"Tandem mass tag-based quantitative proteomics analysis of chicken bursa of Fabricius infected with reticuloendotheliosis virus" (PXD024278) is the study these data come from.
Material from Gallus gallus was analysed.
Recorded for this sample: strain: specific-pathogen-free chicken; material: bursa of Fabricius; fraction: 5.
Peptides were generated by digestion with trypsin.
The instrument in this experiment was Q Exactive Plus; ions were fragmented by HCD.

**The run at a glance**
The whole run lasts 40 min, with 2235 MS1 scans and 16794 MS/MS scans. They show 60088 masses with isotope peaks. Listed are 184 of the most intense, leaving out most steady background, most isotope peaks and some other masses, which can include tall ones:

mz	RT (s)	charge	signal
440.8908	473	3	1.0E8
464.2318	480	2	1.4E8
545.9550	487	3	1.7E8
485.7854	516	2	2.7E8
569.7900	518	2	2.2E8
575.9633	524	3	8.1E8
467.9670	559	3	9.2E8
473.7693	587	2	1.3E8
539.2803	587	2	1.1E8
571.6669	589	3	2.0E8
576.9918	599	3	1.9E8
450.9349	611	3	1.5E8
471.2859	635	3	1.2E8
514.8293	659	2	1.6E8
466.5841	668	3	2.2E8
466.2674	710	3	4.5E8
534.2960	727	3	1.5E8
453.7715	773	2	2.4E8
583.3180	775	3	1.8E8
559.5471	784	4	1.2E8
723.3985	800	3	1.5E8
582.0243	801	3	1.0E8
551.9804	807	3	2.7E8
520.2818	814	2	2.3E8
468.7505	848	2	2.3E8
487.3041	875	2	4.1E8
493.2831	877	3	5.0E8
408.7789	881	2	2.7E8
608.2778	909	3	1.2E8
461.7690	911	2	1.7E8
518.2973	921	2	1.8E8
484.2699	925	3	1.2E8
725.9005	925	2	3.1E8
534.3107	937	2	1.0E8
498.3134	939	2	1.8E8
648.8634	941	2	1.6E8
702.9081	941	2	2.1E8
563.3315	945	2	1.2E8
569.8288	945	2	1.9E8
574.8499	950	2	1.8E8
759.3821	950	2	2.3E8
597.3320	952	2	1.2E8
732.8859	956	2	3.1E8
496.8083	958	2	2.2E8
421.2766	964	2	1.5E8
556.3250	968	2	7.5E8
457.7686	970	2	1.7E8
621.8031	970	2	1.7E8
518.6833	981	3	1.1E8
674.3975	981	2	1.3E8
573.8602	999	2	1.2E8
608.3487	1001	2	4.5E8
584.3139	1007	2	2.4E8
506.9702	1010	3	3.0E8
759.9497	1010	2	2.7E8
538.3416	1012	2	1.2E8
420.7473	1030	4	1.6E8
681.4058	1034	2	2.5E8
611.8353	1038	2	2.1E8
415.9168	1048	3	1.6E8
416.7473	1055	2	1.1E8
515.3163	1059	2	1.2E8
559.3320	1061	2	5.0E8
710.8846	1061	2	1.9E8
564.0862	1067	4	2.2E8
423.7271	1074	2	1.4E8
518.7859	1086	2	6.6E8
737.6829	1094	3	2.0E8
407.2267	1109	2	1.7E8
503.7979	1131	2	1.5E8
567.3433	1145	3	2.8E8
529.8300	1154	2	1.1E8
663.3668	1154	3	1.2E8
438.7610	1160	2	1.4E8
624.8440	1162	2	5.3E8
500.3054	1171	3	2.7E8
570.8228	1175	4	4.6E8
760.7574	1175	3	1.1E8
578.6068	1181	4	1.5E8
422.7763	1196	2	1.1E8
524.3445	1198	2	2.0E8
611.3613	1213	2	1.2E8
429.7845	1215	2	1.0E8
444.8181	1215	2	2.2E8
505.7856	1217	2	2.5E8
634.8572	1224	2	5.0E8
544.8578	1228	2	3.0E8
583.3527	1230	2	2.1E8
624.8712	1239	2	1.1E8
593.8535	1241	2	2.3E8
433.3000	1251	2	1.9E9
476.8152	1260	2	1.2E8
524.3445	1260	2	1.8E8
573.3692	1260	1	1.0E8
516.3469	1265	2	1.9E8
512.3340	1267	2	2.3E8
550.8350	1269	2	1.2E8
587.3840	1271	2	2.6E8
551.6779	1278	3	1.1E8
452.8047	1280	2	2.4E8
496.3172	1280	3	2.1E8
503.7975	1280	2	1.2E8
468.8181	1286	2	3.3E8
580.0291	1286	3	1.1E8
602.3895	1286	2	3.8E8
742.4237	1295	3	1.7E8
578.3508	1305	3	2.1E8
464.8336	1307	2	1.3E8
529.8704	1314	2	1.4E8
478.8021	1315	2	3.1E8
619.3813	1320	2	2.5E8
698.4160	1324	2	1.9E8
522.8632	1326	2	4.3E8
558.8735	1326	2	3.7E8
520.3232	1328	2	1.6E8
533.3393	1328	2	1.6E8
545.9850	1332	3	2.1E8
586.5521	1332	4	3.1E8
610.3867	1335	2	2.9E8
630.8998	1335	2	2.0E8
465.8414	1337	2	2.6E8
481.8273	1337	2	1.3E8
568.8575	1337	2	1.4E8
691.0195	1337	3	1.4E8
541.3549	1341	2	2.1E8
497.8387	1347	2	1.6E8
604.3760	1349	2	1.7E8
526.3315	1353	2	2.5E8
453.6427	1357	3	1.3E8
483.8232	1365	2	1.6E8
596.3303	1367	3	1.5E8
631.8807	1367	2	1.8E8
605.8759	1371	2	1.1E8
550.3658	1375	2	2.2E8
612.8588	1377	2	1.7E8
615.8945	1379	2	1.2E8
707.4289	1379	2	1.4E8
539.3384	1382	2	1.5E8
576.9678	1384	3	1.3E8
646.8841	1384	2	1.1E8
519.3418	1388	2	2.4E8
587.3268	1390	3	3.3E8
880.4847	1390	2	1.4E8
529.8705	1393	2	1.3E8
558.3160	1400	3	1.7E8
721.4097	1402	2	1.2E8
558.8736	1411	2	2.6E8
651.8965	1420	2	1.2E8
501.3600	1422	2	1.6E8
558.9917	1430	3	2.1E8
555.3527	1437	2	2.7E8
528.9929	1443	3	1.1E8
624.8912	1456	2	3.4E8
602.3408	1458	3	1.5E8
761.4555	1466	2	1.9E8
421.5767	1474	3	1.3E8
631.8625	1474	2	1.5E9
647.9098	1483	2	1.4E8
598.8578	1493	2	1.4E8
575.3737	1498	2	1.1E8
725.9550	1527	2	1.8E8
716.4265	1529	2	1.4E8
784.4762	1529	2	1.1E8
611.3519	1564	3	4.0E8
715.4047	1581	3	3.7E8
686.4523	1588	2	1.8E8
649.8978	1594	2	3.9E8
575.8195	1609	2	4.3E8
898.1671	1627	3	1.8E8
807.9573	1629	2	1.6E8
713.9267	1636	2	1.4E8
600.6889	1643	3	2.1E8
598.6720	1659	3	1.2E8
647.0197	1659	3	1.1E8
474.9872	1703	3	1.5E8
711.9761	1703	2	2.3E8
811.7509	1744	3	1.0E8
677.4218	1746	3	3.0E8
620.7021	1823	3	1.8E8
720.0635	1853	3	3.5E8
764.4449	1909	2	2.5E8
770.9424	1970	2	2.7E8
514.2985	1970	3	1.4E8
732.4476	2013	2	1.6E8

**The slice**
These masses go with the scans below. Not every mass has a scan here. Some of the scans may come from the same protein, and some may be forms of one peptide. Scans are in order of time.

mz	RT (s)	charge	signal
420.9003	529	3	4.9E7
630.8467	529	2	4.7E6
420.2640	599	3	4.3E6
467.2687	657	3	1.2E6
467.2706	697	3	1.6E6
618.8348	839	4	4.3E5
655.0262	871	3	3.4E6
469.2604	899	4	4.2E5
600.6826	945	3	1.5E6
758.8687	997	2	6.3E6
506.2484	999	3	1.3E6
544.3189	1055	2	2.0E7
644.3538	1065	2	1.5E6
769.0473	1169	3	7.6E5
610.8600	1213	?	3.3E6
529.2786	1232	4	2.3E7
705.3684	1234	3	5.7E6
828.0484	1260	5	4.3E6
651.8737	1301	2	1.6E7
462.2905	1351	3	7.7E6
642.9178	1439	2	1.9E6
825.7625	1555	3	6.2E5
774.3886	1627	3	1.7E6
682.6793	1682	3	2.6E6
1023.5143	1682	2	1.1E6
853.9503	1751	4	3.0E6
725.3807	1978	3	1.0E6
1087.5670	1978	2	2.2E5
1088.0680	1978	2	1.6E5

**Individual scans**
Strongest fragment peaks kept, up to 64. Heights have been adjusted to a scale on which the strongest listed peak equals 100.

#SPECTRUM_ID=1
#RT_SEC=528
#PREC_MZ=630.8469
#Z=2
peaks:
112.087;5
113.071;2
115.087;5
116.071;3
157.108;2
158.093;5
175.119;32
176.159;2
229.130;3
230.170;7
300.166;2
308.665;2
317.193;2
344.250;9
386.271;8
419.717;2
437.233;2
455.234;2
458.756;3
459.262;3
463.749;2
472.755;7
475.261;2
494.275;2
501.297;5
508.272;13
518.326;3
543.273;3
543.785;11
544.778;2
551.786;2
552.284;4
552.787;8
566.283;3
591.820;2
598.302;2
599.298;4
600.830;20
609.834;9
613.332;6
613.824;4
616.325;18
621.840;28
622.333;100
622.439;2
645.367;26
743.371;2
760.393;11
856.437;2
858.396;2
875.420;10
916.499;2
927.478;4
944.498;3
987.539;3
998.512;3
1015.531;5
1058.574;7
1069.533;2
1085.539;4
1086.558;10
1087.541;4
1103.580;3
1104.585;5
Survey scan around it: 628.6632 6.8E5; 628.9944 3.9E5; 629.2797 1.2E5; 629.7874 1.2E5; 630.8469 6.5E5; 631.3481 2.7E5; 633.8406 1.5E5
Peak annotations:
* 175.12 = y1
* 317.19 = y3
* 475.26 = y5
* 645.37 = y7
* 760.39 = y8
* 875.42 = y9
* 386.27 = b1
* 501.30 = b2
* 616.33 = b3
* 437.23 = b6++
* 944.50 = b7
* 472.76 = b7++
* 1015.53 = b8
* 508.27 = b8++
* 543.79 = b9++
* 157.11 = y1-H2O
* 158.09 = y1-NH3
* 229.13 = y2-NH3
* 300.17 = y3-NH3
* 743.37 = y8-NH3
* 858.40 = y9-NH3
* 599.30 = b3-NH3
* 856.44 = b6-NH3
* 927.48 = b7-NH3
* 463.75 = b7-H2O++
* 998.51 = b8-NH3
* 916.50 = a7
* 987.54 = a8
* 621.84 = precursor-H2O++
* 622.33 = precursor-NH3++
* 112.09 = immonium R-NH3
* 230.17 = whole tag
Best hit: [TMT6plex]-RDDGLSAAAR
Est. probability: 99%
Protein: Small EDRK-rich factor 2 (SERF2, A0A3Q2ULA2)

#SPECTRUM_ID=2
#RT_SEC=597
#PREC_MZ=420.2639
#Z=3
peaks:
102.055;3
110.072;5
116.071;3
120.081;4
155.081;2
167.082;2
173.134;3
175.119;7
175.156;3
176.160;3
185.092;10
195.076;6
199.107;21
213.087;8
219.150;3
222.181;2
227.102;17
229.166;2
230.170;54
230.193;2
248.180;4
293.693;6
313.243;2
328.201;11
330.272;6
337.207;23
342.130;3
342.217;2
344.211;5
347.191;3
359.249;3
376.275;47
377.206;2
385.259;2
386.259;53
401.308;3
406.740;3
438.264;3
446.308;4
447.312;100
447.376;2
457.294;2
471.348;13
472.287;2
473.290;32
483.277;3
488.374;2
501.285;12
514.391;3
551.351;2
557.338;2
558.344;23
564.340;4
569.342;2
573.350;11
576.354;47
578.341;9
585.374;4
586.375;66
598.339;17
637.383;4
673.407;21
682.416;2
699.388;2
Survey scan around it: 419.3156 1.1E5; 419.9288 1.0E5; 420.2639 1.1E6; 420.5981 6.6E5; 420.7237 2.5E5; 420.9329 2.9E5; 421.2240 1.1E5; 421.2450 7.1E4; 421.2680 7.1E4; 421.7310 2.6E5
Peak annotations:
* 376.28 = y1
* 447.31 = y2
* 576.35 = y3
* 673.41 = y4
* 337.21 = y4++
* 573.35 = y6++
* 471.35 = b2
* 586.38 = b3
* 293.69 = b3++
* 342.22 = b4++
* 406.74 = b5++
* 359.25 = y1-NH3
* 558.34 = y3-H2O
* 328.20 = y4-H2O++
* 564.34 = y6-H2O++
* 185.09 = int(DP-CO)
* 199.11 = int(PE-CO)
* 213.09 = int(DP)
* 227.10 = int(PE)
* 342.13 = int(DPE)
* 473.29 = int(K[TMT6plex]D)
* 699.39 = int(K[TMT6plex]DPE)
* 102.06 = immonium E
* 230.17 = whole tag
Best hit: IK[TMT6plex]DPEAK[TMT6plex]
Est. probability: 99%
Protein: Calreticulin (Q6EE32)

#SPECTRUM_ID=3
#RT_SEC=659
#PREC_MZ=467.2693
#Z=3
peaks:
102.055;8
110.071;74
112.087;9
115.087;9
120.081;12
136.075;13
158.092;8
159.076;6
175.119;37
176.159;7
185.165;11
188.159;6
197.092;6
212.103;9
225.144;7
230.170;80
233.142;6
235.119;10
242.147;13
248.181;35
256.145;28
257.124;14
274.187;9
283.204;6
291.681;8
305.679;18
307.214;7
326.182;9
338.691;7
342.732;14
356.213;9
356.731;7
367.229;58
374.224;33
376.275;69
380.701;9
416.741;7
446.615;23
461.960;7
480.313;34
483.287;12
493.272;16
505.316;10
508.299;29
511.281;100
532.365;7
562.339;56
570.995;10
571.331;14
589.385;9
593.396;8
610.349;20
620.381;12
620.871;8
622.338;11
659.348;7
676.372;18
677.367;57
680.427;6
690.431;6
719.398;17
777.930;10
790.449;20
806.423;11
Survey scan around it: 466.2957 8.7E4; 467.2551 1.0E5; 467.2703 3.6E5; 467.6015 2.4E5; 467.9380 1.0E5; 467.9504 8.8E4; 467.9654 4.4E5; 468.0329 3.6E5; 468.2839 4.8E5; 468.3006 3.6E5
Peak annotations:
* 376.28 = y1
* 505.32 = y2
* 562.34 = y3
* 790.45 = y5
* 367.23 = b1
* 610.35 = b4
* 305.68 = b4++
* 102.06 = immonium E
* 110.07 = immonium H
* 230.17 = whole tag
Best hit: [TMT6plex]-HTAADLGEK[TMT6plex]
Est. probability: 90%
Protein: Solute carrier family 12 member 2 (SLC12A2, F1NR57)

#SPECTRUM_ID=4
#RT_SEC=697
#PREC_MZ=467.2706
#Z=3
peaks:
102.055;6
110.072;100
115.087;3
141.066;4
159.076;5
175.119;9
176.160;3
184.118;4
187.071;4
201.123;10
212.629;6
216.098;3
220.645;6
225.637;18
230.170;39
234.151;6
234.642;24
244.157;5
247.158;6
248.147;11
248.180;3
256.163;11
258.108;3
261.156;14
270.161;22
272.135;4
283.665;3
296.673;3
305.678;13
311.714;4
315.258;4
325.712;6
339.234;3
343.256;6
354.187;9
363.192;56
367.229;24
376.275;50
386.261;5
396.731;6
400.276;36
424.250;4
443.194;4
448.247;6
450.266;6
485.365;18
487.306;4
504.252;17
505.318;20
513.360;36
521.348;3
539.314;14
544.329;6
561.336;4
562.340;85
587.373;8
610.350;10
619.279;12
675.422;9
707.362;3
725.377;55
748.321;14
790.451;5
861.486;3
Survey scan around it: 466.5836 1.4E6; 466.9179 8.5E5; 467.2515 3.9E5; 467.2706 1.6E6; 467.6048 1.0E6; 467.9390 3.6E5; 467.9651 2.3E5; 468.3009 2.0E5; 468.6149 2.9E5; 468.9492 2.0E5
Same precursor as scan 3. Recurring here: that scan's b1, b4, b4++, y1, y2, y3 and y5.
Peak annotations:
* 376.28 = y1
* 505.32 = y2
* 562.34 = y3
* 675.42 = y4
* 790.45 = y5
* 861.49 = y6
* 367.23 = b1
* 184.12 = b1++
* 234.64 = b2++
* 539.31 = b3
* 270.16 = b3++
* 610.35 = b4
* 305.68 = b4++
* 725.38 = b5
* 363.19 = b5++
* 448.25 = b7++
* 487.31 = y2-H2O
* 244.16 = y2-H2O++
* 544.33 = y3-H2O
* 450.27 = b2-H2O
* 225.64 = b2-H2O++
* 261.16 = b3-H2O++
* 296.67 = b4-H2O++
* 707.36 = b5-H2O
* 354.19 = b5-H2O++
* 339.23 = a1
* 159.08 = int(AD-CO)
* 187.07 = int(AD)
* 258.11 = int(AAD)
* 102.06 = immonium E
* 110.07 = immonium H
* 230.17 = whole tag
Best hit: [TMT6plex]-HTAADLGEK[TMT6plex]
Est. probability: 99%
Protein: Solute carrier family 12 member 2 (SLC12A2, F1NR57)
Likely also present: [TMT6plex]-LGIHEDSQNR (3+, m/z 466.58): y1 175.12, b2 400.28, y4 504.25, b3 513.36, y5 619.28, y6 748.32

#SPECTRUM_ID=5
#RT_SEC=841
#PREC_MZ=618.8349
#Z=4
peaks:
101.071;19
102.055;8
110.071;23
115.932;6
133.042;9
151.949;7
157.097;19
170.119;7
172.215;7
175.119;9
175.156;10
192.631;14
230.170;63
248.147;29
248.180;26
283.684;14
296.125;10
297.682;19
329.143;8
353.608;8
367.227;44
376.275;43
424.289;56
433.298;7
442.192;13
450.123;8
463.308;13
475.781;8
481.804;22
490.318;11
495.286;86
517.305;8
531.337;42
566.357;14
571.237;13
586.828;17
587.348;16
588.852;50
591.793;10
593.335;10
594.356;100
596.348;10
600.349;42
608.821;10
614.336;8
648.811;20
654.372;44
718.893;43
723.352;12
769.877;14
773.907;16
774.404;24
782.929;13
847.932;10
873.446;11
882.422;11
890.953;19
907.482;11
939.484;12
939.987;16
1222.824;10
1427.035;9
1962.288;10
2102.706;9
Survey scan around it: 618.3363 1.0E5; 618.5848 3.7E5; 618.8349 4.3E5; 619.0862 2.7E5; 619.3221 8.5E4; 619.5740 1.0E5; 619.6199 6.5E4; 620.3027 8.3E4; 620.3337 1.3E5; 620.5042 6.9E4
Peak annotations:
* 376.28 = y1
* 490.32 = y2
* 424.29 = y3++
* 481.80 = y4++
* 531.34 = y5++
* 588.85 = y6++
* 654.37 = y7++
* 718.89 = y8++
* 782.93 = y9++
* 890.95 = y11++
* 939.48 = y12++
* 367.23 = b1
* 495.29 = b2
* 248.15 = b2++
* 594.36 = b3
* 297.68 = b3++
* 907.48 = b6
* 774.40 = y9-NH3++
* 566.36 = a3
* 442.19 = int(PSEQ)
* 571.24 = int(PSEQE)
* 101.07 = immonium Q
* 102.06 = immonium E
* 110.07 = immonium H
* 230.17 = whole tag
* 939.99 = y12++ isotope
Best hit: [TMT6plex]-HQVPSEQEMDVDK[TMT6plex]NK[TMT6plex] at M+1
Est. probability: 99%
Protein: Tumor suppressor BRCA2 (brca2, Q8UW79)

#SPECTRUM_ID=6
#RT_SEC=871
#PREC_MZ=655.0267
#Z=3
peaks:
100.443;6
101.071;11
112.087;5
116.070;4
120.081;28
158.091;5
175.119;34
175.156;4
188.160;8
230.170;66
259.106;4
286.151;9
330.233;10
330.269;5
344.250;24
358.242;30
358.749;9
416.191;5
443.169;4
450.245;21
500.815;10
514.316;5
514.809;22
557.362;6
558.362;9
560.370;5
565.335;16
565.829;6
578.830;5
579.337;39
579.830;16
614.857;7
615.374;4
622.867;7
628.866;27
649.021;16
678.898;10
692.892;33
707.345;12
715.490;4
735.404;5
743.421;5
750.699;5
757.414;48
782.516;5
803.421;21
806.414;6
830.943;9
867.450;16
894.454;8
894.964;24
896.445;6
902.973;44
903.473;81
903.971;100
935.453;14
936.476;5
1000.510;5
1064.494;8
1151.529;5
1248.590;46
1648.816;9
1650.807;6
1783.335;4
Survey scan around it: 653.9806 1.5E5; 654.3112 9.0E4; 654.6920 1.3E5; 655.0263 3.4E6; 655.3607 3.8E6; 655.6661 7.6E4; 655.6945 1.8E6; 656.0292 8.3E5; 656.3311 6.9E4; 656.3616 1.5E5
Peak annotations:
* 175.12 = y1
* 450.25 = y3
* 707.35 = y5
* 806.41 = y6
* 935.45 = y7
* 1064.49 = y8
* 1151.53 = y9
* 1248.59 = y10
* 803.42 = y11++
* 715.49 = b2
* 358.24 = b2++
* 514.81 = b5++
* 579.34 = b6++
* 628.87 = b7++
* 692.89 = b8++
* 757.41 = b9++
* 830.94 = b10++
* 894.96 = b11++
* 158.09 = y1-NH3
* 286.15 = y2-NH3
* 330.23 = a1
* 649.02 = precursor-H2O+++
* 101.07 = immonium Q
* 112.09 = immonium R-NH3
* 120.08 = immonium F
* 230.17 = whole tag
Best hit: [TMT6plex]-QK[TMT6plex]PSEEVQEFQR
Est. probability: 99%
Protein: Phosphatidylinositol 4,5-bisphosphate 3-kinase catalytic subunit gamma isoform (PIK3CG, A0A8V0XVL2)

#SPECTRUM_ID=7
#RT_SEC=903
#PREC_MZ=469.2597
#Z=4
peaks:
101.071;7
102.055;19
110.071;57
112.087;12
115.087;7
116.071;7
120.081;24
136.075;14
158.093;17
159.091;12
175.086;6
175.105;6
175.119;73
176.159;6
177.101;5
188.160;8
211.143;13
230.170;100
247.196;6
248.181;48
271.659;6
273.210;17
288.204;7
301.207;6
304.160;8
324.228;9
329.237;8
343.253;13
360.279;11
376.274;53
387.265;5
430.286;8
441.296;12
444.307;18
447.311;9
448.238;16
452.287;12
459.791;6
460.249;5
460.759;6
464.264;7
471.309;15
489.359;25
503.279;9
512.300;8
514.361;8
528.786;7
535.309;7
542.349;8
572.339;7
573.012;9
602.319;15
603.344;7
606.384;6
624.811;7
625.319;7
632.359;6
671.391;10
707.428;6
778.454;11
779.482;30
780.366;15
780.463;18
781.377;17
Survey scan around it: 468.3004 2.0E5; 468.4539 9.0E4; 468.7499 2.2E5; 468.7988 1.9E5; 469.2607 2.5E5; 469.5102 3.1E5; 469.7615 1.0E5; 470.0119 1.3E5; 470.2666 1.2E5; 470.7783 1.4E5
Peak annotations:
* 175.12 = y1
* 304.16 = y2
* 464.26 = y5++
* 528.79 = y6++
* 602.32 = y7++
* 343.25 = b1
* 471.31 = b2
* 542.35 = b3
* 671.39 = b4
* 158.09 = y1-NH3
* 101.07 = immonium Q
* 102.06 = immonium E
* 110.07 = immonium H
* 112.09 = immonium R-NH3
* 120.08 = immonium F
* 230.17 = whole tag
Best hit: [TMT6plex]-IQAEFEK[TMT6plex]HEER
Est. probability: 99%
Protein: Tumor suppressor BRCA2 (brca2, Q8UW79)

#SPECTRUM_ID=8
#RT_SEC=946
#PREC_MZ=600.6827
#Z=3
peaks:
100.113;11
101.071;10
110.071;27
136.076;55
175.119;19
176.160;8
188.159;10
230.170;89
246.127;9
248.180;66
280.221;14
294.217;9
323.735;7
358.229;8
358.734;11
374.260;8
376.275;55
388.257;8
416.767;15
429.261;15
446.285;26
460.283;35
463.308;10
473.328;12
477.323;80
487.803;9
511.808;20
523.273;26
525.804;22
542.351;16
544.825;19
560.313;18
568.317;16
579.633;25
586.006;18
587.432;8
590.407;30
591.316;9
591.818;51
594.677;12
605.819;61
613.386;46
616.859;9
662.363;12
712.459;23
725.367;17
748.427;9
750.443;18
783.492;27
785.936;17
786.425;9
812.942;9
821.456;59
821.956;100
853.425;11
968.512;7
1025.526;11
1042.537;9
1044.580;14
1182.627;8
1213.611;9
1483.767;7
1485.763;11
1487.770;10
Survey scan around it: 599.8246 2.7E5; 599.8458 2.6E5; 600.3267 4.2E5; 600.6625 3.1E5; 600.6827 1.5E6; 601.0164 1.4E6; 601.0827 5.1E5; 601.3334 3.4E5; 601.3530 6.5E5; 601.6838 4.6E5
Peak annotations:
* 376.28 = y1
* 477.32 = y2
* 590.41 = y3
* 750.44 = y4
* 968.51 = y6
* 1025.53 = y7
* 1213.61 = y9
* 587.43 = b1
* 294.22 = b1++
* 388.26 = b3++
* 416.77 = b4++
* 460.28 = b5++
* 525.80 = b6++
* 605.82 = b7++
* 662.36 = b8++
* 594.68 = precursor-H2O+++
* 230.17 = whole tag
Best hit: [TMT6plex]-K[TMT6plex]STGSMC[Carbamidomethyl]ITK[TMT6plex]
Est. probability: 99%
Protein: Chromatin assembly factor 1 subunit A (CHAF1A, Q5R1T0)

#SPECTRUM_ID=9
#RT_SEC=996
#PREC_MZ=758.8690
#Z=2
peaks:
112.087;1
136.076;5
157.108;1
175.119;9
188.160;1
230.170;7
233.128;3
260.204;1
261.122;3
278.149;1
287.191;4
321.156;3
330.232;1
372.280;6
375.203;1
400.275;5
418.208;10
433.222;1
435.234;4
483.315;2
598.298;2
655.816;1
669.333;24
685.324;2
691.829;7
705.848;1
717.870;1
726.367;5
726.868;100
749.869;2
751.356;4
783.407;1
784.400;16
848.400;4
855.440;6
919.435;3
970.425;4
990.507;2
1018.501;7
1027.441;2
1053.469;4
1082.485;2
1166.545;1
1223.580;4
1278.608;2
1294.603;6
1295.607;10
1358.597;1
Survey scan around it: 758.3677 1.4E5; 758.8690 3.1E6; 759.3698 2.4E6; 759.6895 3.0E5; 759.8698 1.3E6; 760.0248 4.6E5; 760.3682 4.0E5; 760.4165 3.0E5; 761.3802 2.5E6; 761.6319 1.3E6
Peak annotations:
* 175.12 = y1
* 435.23 = y3
* 598.30 = y4
* 669.33 = y5
* 970.43 = y8
* 287.19 = b1
* 400.28 = b2
* 848.40 = b6
* 919.44 = b7
* 157.11 = y1-H2O
* 321.16 = y2-NH3
* 418.21 = y3-NH3
* 1053.47 = y9-CH4SO
* 1166.55 = y10-CH4SO
* 483.32 = b3-CH4SO
* 784.40 = b6-CH4SO
* 855.44 = b7-CH4SO
* 1018.50 = b8-CH4SO
* 372.28 = a2
* 726.87 = precursor-CH4SO++
* 749.87 = precursor-H2O++
* 112.09 = immonium R-NH3
* 136.08 = immonium Y
* 230.17 = whole tag
Best hit: [TMT6plex]-GLM[Oxidation]GEDAYPYR
Est. probability: 99%
Protein: Pro-cathepsin H (CTSH, F5CE71)

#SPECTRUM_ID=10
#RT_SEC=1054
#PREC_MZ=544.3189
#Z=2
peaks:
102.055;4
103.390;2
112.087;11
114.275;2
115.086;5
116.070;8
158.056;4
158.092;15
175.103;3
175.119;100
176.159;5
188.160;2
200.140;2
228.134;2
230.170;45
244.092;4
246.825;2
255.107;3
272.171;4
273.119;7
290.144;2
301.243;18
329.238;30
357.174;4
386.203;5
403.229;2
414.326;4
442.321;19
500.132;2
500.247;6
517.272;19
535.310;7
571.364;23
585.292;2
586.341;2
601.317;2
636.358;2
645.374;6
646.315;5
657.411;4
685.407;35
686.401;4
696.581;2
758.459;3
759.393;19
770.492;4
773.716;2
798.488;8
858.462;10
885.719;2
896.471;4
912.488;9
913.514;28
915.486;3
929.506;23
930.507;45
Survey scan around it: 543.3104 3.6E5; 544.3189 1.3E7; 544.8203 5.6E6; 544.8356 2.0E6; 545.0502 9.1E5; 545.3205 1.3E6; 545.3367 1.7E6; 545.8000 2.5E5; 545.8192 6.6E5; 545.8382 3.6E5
Peak annotations:
* 175.12 = y1
* 290.14 = y2
* 403.23 = y3
* 517.27 = y4
* 646.32 = y5
* 759.39 = y6
* 329.24 = b1
* 442.32 = b2
* 571.36 = b3
* 685.41 = b4
* 798.49 = b5
* 913.51 = b6
* 158.09 = y1-NH3
* 273.12 = y2-NH3
* 386.20 = y3-NH3
* 500.25 = y4-NH3
* 301.24 = a1
* 414.33 = a2
* 657.41 = a4
* 770.49 = a5
* 535.31 = precursor-H2O++
* 200.14 = int(NL-CO)
* 228.13 = int(NL)
* 244.09 = int(EN)
* 357.17 = int(IEN)
* 102.06 = immonium E
* 112.09 = immonium R-NH3
* 230.17 = whole tag
Best hit: [TMT6plex]-VIENLDR
Est. probability: 99%
Protein: BASH/BLNK N-terminal associated protein 1 (BNAS1, Q25QX5)

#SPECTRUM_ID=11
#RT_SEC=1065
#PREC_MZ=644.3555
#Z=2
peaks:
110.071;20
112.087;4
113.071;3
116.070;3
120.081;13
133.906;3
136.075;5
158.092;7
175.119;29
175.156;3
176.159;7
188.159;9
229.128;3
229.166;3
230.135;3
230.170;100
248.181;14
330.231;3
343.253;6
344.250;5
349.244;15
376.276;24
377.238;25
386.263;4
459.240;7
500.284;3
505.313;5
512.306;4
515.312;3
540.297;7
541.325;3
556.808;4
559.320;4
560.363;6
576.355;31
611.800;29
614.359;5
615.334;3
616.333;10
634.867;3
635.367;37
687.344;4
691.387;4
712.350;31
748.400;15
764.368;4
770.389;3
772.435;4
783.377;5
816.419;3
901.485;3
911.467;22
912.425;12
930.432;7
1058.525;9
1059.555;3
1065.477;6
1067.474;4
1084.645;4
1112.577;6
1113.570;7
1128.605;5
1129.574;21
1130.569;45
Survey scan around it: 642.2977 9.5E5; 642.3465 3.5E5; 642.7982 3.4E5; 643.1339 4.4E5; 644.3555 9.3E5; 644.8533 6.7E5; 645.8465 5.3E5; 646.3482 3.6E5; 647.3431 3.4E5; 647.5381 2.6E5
Peak annotations:
* 376.28 = y1
* 505.31 = y2
* 576.36 = y3
* 691.39 = y4
* 748.40 = y5
* 911.47 = y6
* 377.24 = b1
* 540.30 = b2
* 712.35 = b4
* 783.38 = b5
* 912.43 = b6
* 559.32 = y3-NH3
* 349.24 = a1
* 512.31 = a2
* 120.08 = immonium F
* 136.08 = immonium Y
* 230.17 = whole tag
Best hit: [TMT6plex]-FYGDAEK[TMT6plex]
Est. probability: 99%
Protein: Calreticulin (Q6EE32)

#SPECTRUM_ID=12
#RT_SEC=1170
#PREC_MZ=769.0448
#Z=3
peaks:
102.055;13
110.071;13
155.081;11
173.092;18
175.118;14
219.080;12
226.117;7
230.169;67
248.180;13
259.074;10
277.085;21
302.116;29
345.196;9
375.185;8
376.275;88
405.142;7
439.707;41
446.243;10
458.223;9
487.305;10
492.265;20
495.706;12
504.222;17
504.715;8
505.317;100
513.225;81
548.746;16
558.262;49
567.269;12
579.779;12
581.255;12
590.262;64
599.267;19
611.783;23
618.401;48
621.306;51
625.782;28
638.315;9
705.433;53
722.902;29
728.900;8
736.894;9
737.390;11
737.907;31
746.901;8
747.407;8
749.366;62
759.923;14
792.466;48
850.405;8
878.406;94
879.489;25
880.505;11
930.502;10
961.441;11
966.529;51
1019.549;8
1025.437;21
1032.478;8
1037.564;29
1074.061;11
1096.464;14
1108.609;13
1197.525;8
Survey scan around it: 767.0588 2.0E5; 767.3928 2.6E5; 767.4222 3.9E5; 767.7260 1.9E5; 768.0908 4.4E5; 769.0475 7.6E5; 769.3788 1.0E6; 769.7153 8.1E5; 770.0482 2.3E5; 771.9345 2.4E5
Peak annotations:
* 376.28 = y1
* 505.32 = y2
* 618.40 = y3
* 705.43 = y4
* 792.47 = y5
* 879.49 = y6
* 966.53 = y7
* 1037.56 = y8
* 1108.61 = y9
* 345.20 = b1
* 492.27 = b2
* 621.31 = b3
* 749.37 = b4
* 878.41 = b5
* 1025.44 = b6
* 1197.53 = b8
* 487.31 = y2-H2O
* 1019.55 = y8-H2O
* 961.44 = b6-CH4SO
* 1032.48 = b7-CH4SO
* 155.08 = int(AT-H2O)
* 173.09 = int(AT)
* 219.08 = int(M[Oxidation]A)
* 259.07 = int(EM[Oxidation]-H2O)
* 277.09 = int(EM[Oxidation])
* 375.19 = int(SSSL)
* 405.14 = int(QEM[Oxidation])
* 102.06 = immonium E
* 230.17 = whole tag
Best hit: [TMT6plex]-DFEQEM[Oxidation]ATAASSSSLEK[TMT6plex]
Est. probability: 99%
Protein: Actin, cytoplasmic 1 (ACTB, P60706) (or a close relative)

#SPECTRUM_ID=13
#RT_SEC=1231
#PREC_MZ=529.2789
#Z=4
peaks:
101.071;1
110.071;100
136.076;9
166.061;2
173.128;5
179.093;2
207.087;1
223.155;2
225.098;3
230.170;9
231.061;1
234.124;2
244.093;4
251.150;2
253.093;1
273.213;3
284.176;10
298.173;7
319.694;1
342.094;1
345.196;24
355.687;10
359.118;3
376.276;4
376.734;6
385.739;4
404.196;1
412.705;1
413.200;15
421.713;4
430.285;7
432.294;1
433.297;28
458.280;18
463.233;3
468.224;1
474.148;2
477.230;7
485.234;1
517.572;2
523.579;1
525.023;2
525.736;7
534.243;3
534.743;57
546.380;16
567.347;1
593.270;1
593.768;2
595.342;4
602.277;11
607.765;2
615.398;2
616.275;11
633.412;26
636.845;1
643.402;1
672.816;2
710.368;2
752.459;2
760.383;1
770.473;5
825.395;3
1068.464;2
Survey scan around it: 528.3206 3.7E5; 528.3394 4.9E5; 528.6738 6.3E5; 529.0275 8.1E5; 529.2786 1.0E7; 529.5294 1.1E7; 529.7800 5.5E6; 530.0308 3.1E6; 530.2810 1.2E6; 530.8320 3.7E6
Peak annotations:
* 376.28 = y1
* 710.37 = y4
* 355.69 = y4++
* 463.23 = y6++
* 345.20 = b1
* 458.28 = b2
* 430.29 = a2
* 525.02 = precursor-NH3++++
* 101.07 = immonium Q
* 230.17 = whole tag
Best hit: [TMT6plex]-DLDLREFASQSC[Carbamidomethyl]SK[TMT6plex]
Est. probability: 55%
Protein: Ubiquitin carboxyl-terminal hydrolase (USP2, A0A8V1A7R4), if the peptide is right

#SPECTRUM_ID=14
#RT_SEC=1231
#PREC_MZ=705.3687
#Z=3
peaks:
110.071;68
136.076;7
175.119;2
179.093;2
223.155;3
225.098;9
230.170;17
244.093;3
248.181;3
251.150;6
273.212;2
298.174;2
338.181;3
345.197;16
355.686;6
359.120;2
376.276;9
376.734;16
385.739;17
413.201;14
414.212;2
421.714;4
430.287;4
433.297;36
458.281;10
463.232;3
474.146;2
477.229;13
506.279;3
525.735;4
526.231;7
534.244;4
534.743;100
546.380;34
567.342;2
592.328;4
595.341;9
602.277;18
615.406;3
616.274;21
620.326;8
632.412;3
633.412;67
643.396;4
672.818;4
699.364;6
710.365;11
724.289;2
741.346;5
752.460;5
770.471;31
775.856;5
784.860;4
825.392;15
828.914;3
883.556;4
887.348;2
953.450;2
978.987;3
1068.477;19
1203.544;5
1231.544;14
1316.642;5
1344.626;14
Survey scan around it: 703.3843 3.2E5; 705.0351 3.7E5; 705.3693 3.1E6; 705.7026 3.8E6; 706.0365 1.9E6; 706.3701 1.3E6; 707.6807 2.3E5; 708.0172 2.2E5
Peak annotations:
* 376.28 = y1
* 710.37 = y4
* 355.69 = y4++
* 463.23 = y6++
* 828.91 = y12++
* 345.20 = b1
* 458.28 = b2
* 223.16 = y2-H2O++
* 430.29 = a2
* 699.36 = precursor-H2O+++
* 230.17 = whole tag
Best hit: [TMT6plex]-DLDLREFASQSC[Carbamidomethyl]SK[TMT6plex]
Est. probability: 30%
Protein: Ubiquitin carboxyl-terminal hydrolase (USP2, A0A8V1A7R4), if the peptide is right

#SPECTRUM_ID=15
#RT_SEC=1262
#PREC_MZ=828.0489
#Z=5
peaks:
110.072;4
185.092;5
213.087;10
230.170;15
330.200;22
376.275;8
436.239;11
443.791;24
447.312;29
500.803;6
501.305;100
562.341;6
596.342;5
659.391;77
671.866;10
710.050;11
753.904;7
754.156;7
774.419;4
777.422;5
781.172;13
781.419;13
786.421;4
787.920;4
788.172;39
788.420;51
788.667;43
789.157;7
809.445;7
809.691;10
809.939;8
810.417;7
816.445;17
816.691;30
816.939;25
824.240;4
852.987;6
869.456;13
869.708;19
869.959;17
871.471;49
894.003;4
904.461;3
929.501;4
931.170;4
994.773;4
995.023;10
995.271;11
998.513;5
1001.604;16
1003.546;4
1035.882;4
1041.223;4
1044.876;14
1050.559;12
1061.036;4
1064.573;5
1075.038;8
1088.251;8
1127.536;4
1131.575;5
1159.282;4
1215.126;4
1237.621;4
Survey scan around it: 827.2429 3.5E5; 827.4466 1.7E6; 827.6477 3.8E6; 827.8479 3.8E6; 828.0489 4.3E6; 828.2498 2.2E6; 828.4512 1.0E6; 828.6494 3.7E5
Peak annotations:
* 376.28 = y1
* 447.31 = y2
* 562.34 = y3
* 659.39 = y4
* 330.20 = y4++
* 774.42 = y5
* 871.47 = y6
* 436.24 = y6++
* 852.99 = y11++
* 1003.55 = y13++
* 931.17 = y18+++
* 1044.88 = y21+++
* 443.79 = b4++
* 1001.60 = b5
* 501.31 = b5++
* 671.87 = b8++
* 894.00 = b10++
* 596.34 = b10+++
* 1064.57 = b13++
* 710.05 = b13+++
* 1215.13 = b15++
* 810.42 = b15+++
* 929.50 = b16+++
* 1050.56 = b19+++
* 1088.25 = b20+++
* 995.02 = y13-NH3++
* 185.09 = int(DP-CO)
* 213.09 = int(DP)
* 786.42 = int(PEDSK[TMT6plex])
* 110.07 = immonium H
* 230.17 = whole tag
Best hit: [TMT6plex]-AK[TMT6plex]IDDPEDSK[TMT6plex]PEDWDK[TMT6plex]PEHIPDPDAK[TMT6plex] at M+3
Est. probability: 99%
Protein: Calreticulin (Q6EE32)

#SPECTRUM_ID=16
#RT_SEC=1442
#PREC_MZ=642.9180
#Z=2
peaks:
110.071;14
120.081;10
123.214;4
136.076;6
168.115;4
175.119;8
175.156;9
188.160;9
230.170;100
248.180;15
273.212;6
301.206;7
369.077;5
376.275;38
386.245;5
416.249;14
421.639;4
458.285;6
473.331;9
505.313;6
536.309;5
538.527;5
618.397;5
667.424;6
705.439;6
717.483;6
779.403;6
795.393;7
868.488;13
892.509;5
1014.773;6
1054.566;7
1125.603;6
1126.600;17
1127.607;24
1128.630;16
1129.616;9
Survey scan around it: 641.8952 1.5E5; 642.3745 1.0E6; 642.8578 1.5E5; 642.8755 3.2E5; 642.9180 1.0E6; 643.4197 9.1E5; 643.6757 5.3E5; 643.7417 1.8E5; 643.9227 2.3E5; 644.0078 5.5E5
Peak annotations:
* 376.28 = y1
* 505.31 = y2
* 618.40 = y3
* 717.48 = y4
* 301.21 = b1
* 667.42 = b5
* 273.21 = a1
* 230.17 = whole tag
Best hit: [TMT6plex]-AGPLVIEK[TMT6plex]
Est. probability: 98%
Protein: Phosphatidylinositol 4,5-bisphosphate 3-kinase catalytic subunit gamma isoform (PIK3CG, A0A8V0XVL2)

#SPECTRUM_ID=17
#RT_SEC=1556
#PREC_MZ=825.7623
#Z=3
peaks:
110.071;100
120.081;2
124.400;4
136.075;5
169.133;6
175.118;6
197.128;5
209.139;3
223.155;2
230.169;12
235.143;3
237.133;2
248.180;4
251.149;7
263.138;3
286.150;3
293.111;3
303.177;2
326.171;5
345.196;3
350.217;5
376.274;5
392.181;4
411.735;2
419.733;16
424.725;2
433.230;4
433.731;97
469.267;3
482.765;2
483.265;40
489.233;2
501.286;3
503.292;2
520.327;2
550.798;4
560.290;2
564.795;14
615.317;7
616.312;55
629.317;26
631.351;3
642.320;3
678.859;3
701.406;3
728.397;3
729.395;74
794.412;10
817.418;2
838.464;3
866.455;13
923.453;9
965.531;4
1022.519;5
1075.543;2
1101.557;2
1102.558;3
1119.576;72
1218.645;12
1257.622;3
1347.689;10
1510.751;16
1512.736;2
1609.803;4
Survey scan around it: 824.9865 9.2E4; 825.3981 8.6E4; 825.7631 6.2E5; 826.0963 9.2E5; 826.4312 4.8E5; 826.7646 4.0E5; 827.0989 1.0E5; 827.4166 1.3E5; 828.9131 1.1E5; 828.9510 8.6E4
Peak annotations:
* 175.12 = y1
* 303.18 = y2
* 503.29 = y4
* 631.35 = y5
* 794.41 = y6
* 923.45 = y7
* 1022.52 = y8
* 1119.58 = y9
* 560.29 = y9++
* 1218.65 = y10
* 1347.69 = y11
* 1510.75 = y12
* 1609.80 = y13
* 345.20 = b1
* 501.29 = b3
* 616.31 = b4
* 729.40 = b5
* 866.46 = b6
* 433.73 = b6++
* 965.53 = b7
* 483.27 = b7++
* 564.80 = b8++
* 1257.62 = b9
* 629.32 = b9++
* 286.15 = y2-NH3
* 1101.56 = y9-H2O
* 1102.56 = y9-NH3
* 424.73 = b6-H2O++
* 838.46 = a6
* 169.13 = int(VP-CO)
* 197.13 = int(VP)
* 209.14 = int(HV-CO)
* 223.16 = int(LH-CO)
* 235.14 = int(VY-CO)
* 237.13 = int(HV)
* 251.15 = int(LH)
* 263.14 = int(VY)
* 293.11 = int(YE)
* 326.17 = int(EVP)
* 350.22 = int(LHV)
* 392.18 = int(VYE)
* 489.23 = int(YEVP)
* 110.07 = immonium H
* 136.08 = immonium Y
* 230.17 = whole tag
Best hit: [TMT6plex]-DGVDLHVYEVPVEYQTVQR
Est. probability: 99%
Protein: Pyroglutamyl-peptidase I (PGPEP1, A0A8V1A8F9)

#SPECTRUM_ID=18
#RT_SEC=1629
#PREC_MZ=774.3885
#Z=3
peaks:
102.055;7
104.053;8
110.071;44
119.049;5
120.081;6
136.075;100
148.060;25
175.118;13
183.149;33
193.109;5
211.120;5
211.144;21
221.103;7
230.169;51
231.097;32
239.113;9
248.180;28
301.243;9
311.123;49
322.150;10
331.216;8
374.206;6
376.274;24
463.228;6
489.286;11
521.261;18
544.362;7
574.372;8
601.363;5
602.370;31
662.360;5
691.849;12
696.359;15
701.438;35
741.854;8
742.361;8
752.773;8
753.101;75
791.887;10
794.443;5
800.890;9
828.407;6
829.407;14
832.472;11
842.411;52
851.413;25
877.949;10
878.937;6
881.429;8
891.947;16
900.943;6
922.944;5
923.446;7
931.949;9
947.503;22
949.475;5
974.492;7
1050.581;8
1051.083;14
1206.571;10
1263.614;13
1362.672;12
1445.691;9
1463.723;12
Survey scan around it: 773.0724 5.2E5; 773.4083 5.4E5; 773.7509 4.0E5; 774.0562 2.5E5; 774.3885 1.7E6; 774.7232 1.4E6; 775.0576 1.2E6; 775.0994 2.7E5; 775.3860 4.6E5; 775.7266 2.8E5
Peak annotations:
* 148.06 = y1
* 311.12 = y2
* 521.26 = y4
* 331.22 = b1
* 489.29 = b3
* 602.37 = b4
* 701.44 = b5
* 832.47 = b6
* 947.50 = b7
* 1206.57 = b10
* 1263.61 = b11
* 1362.67 = b12
* 1463.72 = b13
* 800.89 = b14++
* 851.41 = b15++
* 900.94 = b16++
* 949.48 = b17++
* 1445.69 = b13-H2O
* 791.89 = b14-H2O++
* 842.41 = b15-H2O++
* 891.95 = b16-H2O++
* 574.37 = a4
* 183.15 = int(PI-CO)
* 211.12 = int(TH-CO)
* 211.14 = int(PI)
* 221.10 = int(TH-H2O)
* 239.11 = int(TH)
* 374.21 = int(PIY)
* 102.06 = immonium E
* 104.05 = immonium M
* 110.07 = immonium H
* 136.08 = immonium Y
* 230.17 = whole tag
Best hit: [TMT6plex]-TTGIVMDSGDGVTHTVPIYE
Est. probability: 99%
Protein: Actin, cytoplasmic 1 (ACTB, P60706) (or a close relative)

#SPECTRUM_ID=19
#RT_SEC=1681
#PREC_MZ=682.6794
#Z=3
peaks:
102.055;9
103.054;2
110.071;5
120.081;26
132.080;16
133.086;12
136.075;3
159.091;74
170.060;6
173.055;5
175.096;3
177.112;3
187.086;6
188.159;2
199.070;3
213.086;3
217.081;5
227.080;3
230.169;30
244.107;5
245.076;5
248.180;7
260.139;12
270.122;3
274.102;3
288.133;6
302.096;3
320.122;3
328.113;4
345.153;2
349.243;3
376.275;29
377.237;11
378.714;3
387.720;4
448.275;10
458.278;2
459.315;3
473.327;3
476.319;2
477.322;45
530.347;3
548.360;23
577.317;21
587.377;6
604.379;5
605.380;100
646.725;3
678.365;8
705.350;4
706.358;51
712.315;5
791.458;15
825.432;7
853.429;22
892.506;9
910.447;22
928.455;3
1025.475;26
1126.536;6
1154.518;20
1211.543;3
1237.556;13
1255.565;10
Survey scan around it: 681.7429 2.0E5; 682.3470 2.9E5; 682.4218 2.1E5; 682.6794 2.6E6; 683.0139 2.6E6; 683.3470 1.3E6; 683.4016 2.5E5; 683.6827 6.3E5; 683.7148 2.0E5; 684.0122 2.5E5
Peak annotations:
* 376.28 = y1
* 477.32 = y2
* 548.36 = y3
* 605.38 = y4
* 791.46 = y5
* 892.51 = y6
* 377.24 = b1
* 448.28 = b2
* 577.32 = b3
* 706.36 = b4
* 853.43 = b5
* 910.45 = b6
* 1025.48 = b7
* 1154.52 = b8
* 1255.57 = b9
* 459.32 = y2-H2O
* 530.35 = y3-H2O
* 387.72 = y5-NH3++
* 1237.56 = b9-H2O
* 349.24 = a1
* 678.37 = a4
* 825.43 = a5
* 173.06 = int(GN[Deamidated])
* 217.08 = int(N[Deamidated]E-CO)
* 244.11 = int(WG)
* 245.08 = int(N[Deamidated]E)
* 260.14 = int(TW-CO)
* 270.12 = int(TW-H2O)
* 288.13 = int(TW)
* 302.10 = int(GN[Deamidated]E)
* 320.12 = int(FGN[Deamidated])
* 345.15 = int(TWG)
* 102.06 = immonium E
* 120.08 = immonium F
* 159.09 = immonium W
* 230.17 = whole tag
Best hit: [TMT6plex]-FAEEFGN[Deamidated]ETWGATK[TMT6plex]
Est. probability: 99%
Protein: Calreticulin (Q6EE32)

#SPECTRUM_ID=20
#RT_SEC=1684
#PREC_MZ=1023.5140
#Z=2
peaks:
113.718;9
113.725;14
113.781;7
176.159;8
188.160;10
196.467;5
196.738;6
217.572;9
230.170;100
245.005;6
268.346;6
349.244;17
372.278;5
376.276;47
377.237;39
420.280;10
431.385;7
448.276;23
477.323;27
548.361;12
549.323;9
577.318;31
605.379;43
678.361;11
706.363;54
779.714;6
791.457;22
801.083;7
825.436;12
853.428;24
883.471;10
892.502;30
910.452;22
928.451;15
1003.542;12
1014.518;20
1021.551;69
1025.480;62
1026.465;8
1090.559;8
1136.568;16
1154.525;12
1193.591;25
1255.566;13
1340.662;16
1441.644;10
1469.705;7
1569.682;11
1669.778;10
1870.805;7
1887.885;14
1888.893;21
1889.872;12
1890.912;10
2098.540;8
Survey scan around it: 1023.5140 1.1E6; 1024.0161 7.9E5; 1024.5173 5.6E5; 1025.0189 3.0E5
Same neutral mass as scan 19, in a different charge state and at about the same time. The peaks in common include scan 19's b8, b9, y1, y2, y3, y4, y5 and y6.
Peak annotations:
* 376.28 = y1
* 477.32 = y2
* 548.36 = y3
* 605.38 = y4
* 791.46 = y5
* 892.50 = y6
* 1021.55 = y7
* 1136.57 = y8
* 1193.59 = y9
* 1340.66 = y10
* 1469.71 = y11
* 1669.78 = y13
* 377.24 = b1
* 448.28 = b2
* 577.32 = b3
* 706.36 = b4
* 853.43 = b5
* 910.45 = b6
* 1025.48 = b7
* 1154.53 = b8
* 1255.57 = b9
* 1441.64 = b10
* 1569.68 = b12
* 1003.54 = y7-H2O
* 349.24 = a1
* 420.28 = a2
* 549.32 = a3
* 678.36 = a4
* 825.44 = a5
* 1014.52 = precursor-H2O++
* 230.17 = whole tag
Best hit: [TMT6plex]-FAEEFGN[Deamidated]ETWGATK[TMT6plex]
Est. probability: 99%
Protein: Calreticulin (Q6EE32)

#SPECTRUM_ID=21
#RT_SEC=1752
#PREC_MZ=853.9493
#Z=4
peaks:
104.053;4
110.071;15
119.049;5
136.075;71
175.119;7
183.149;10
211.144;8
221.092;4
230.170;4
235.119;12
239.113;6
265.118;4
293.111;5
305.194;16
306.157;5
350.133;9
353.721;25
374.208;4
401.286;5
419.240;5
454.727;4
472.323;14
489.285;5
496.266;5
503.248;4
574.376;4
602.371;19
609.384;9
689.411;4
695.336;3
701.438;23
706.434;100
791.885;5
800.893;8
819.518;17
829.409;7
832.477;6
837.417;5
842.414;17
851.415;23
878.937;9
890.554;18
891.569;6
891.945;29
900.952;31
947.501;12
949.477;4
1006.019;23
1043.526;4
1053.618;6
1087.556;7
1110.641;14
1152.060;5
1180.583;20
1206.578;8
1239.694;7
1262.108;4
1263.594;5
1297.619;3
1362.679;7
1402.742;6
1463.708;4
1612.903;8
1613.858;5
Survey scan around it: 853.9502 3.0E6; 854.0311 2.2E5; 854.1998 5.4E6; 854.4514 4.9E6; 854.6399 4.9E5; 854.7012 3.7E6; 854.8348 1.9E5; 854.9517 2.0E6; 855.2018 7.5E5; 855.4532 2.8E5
Relative to scan 18, the neutral mass is about 1091.62 Da heavier. Shared peaks include scan 18's b10, b11, b12, b13, b14++, b15++, b16++ and b17++. Moved by the same mass: that scan's y1 to 1239.69 (y11 here), y2 to 1402.74 (y12 here).
Peak annotations:
* 175.12 = y1
* 401.29 = y3
* 472.32 = y4
* 609.38 = y5
* 305.19 = y5++
* 706.43 = y6
* 353.72 = y6++
* 819.52 = y7
* 890.55 = y8
* 1053.62 = y9
* 1110.64 = y10
* 1239.69 = y11
* 1402.74 = y12
* 489.29 = b3
* 602.37 = b4
* 701.44 = b5
* 832.48 = b6
* 947.50 = b7
* 1206.58 = b10
* 1263.59 = b11
* 1362.68 = b12
* 1463.71 = b13
* 800.89 = b14++
* 851.42 = b15++
* 900.95 = b16++
* 949.48 = b17++
* 1006.02 = b18++
* 1087.56 = b19++
* 1152.06 = b20++
* 1180.58 = b21++
* 1262.11 = b22++
* 1297.62 = b23++
* 689.41 = y6-NH3
* 791.89 = b14-H2O++
* 842.41 = b15-H2O++
* 891.95 = b16-H2O++
* 574.38 = a4
* 183.15 = int(PI-CO)
* 211.14 = int(PI)
* 221.09 = int(GY)
* 235.12 = int(PH)
* 239.11 = int(TH)
* 265.12 = int(YE-CO)
* 293.11 = int(YE)
* 306.16 = int(PHA)
* 350.13 = int(YEG)
* 374.21 = int(PIY)
* 419.24 = int(ALPH)
* 503.25 = int(PIYE)
* 104.05 = immonium M
* 110.07 = immonium H
* 136.08 = immonium Y
* 230.17 = whole tag
Best hit: [TMT6plex]-TTGIVMDSGDGVTHTVPIYEGYALPHAILR
Est. probability: 99%
Protein: Actin, cytoplasmic 1 (ACTB, P60706) (or a close relative)

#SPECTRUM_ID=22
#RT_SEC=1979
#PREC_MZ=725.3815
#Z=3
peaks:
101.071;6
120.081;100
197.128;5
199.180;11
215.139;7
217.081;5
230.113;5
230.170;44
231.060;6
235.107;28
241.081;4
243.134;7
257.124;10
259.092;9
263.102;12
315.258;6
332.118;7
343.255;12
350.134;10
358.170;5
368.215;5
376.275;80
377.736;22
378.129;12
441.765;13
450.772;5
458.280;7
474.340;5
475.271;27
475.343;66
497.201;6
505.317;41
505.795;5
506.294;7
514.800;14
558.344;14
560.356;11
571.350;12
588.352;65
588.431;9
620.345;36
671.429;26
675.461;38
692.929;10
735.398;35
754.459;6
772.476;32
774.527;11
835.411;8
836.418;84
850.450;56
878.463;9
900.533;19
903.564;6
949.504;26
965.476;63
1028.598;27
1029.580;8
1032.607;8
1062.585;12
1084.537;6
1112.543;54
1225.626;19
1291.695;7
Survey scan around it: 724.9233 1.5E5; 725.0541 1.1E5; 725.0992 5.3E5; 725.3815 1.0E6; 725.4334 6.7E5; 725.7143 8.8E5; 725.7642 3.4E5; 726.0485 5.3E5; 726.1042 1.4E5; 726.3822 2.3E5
Peak annotations:
* 376.28 = y1
* 505.32 = y2
* 620.35 = y3
* 836.42 = y5
* 949.50 = y6
* 1062.59 = y7
* 475.27 = b3
* 588.35 = b4
* 850.45 = b6
* 965.48 = b7
* 1112.54 = b8
* 1225.63 = b9
* 560.36 = a4
* 197.13 = int(TI-H2O)
* 215.14 = int(TI)
* 217.08 = int(TD)
* 231.06 = int(DN[Deamidated])
* 235.11 = int(FD-CO)
* 263.10 = int(FD)
* 378.13 = int(FDN[Deamidated])
* 120.08 = immonium F
* 230.17 = whole tag
Best hit: [TMT6plex]-SGTIFDN[Deamidated]FLITDDEK[TMT6plex]
Est. probability: 99%
Protein: Calreticulin (Q6EE32)

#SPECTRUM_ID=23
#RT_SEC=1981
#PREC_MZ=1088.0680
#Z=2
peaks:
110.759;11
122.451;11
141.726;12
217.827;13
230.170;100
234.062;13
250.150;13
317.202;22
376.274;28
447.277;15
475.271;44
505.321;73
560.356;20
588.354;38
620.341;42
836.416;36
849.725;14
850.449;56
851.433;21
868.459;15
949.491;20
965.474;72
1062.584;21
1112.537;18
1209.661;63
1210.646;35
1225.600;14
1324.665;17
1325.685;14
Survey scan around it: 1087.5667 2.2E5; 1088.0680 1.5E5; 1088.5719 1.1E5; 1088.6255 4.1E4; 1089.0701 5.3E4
Peak annotations:
* 376.27 = y1
* 505.32 = y2
* 620.34 = y3
* 836.42 = y5
* 949.49 = y6
* 1062.58 = y7
* 1209.66 = y8
* 1324.67 = y9
* 317.20 = b1
* 475.27 = b3
* 588.35 = b4
* 850.45 = b6
* 965.47 = b7
* 1112.54 = b8
* 447.28 = a3
* 560.36 = a4
* 230.17 = whole tag
Best hit: [TMT6plex]-SGTIFDN[Deamidated]FLITDDEK[TMT6plex] at M+1
Est. probability: 90%
Protein: Calreticulin (Q6EE32)

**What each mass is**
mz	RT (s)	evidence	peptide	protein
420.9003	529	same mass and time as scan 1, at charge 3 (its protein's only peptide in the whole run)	[TMT6plex]-RDDGLSAAAR	SERF2 (rests on one peptide)
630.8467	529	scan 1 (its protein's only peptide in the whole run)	[TMT6plex]-RDDGLSAAAR	SERF2 (rests on one peptide)
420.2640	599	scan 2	IK[TMT6plex]DPEAK[TMT6plex]	Calreticulin (Q6EE32)
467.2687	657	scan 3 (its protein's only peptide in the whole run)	[TMT6plex]-HTAADLGEK[TMT6plex]	SLC12A2 (rests on one peptide)
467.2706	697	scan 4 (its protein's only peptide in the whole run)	[TMT6plex]-HTAADLGEK[TMT6plex]	SLC12A2 (rests on one peptide)
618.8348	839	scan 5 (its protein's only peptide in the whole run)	[TMT6plex]-HQVPSEQEMDVDK[TMT6plex]NK[TMT6plex] at M+1	brca2 (rests on one peptide)
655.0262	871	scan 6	[TMT6plex]-QK[TMT6plex]PSEEVQEFQR	PIK3CG
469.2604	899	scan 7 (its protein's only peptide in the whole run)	[TMT6plex]-IQAEFEK[TMT6plex]HEER	brca2 (rests on one peptide)
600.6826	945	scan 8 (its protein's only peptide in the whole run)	[TMT6plex]-K[TMT6plex]STGSMC[Carbamidomethyl]ITK[TMT6plex]	CHAF1A (rests on one peptide)
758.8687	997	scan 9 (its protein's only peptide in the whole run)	[TMT6plex]-GLM[Oxidation]GEDAYPYR	CTSH (rests on one peptide)
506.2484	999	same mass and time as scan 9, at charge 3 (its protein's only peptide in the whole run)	[TMT6plex]-GLM[Oxidation]GEDAYPYR	CTSH (rests on one peptide)
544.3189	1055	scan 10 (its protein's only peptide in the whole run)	[TMT6plex]-VIENLDR	BNAS1 (rests on one peptide)
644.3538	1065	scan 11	[TMT6plex]-FYGDAEK[TMT6plex]	Calreticulin (Q6EE32)
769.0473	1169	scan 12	[TMT6plex]-DFEQEM[Oxidation]ATAASSSSLEK[TMT6plex]	ACTB (or a close relative)
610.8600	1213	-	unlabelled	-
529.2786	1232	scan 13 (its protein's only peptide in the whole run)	[TMT6plex]-DLDLREFASQSC[Carbamidomethyl]SK[TMT6plex] (uncertain)	USP2, if the peptide is right (rests on one peptide)
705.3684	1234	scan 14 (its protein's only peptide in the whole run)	[TMT6plex]-DLDLREFASQSC[Carbamidomethyl]SK[TMT6plex] (only a guess)	USP2, if the peptide is right (rests on one peptide)
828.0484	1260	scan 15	[TMT6plex]-AK[TMT6plex]IDDPEDSK[TMT6plex]PEDWDK[TMT6plex]PEHIPDPDAK[TMT6plex] at M+3	Calreticulin (Q6EE32)
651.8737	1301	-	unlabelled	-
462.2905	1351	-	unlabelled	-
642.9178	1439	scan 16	[TMT6plex]-AGPLVIEK[TMT6plex]	PIK3CG
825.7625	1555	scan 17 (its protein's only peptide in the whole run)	[TMT6plex]-DGVDLHVYEVPVEYQTVQR	PGPEP1 (rests on one peptide)
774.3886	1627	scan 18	[TMT6plex]-TTGIVMDSGDGVTHTVPIYE	ACTB (or a close relative)
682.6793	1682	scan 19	[TMT6plex]-FAEEFGN[Deamidated]ETWGATK[TMT6plex]	Calreticulin (Q6EE32)
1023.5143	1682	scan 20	[TMT6plex]-FAEEFGN[Deamidated]ETWGATK[TMT6plex]	Calreticulin (Q6EE32)
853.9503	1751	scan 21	[TMT6plex]-TTGIVMDSGDGVTHTVPIYEGYALPHAILR	ACTB (or a close relative)
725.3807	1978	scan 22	[TMT6plex]-SGTIFDN[Deamidated]FLITDDEK[TMT6plex]	Calreticulin (Q6EE32)
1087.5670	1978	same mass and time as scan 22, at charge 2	[TMT6plex]-SGTIFDN[Deamidated]FLITDDEK[TMT6plex]	Calreticulin (Q6EE32)
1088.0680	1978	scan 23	[TMT6plex]-SGTIFDN[Deamidated]FLITDDEK[TMT6plex] at M+1	Calreticulin (Q6EE32)

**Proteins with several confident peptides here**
- Scans 2, 11, 15, 19, 20, 22 and 23: 5 peptides of Calreticulin (Q6EE32). These scans cover residues 58-64, 210-216, 225-250 and 325-353 of its 404 residues.
- Scans 5 and 7: 2 peptides of Tumor suppressor BRCA2 (brca2, Q8UW79). These scans cover residues 1478-1492 and 2814-2824 of its 3397 residues.
- Scans 6 and 16: 2 peptides of Phosphatidylinositol 4,5-bisphosphate 3-kinase catalytic subunit gamma isoform (PIK3CG, A0A8V0XVL2). These scans cover residues 161-172 and 816-823 of its 1126 residues.
- Scans 12, 18 and 21: 3 peptides of Actin, cytoplasmic 1 (ACTB, P60706). These scans cover residues 148-177 and 222-238 of its 375 residues. Each could also come from a close relative.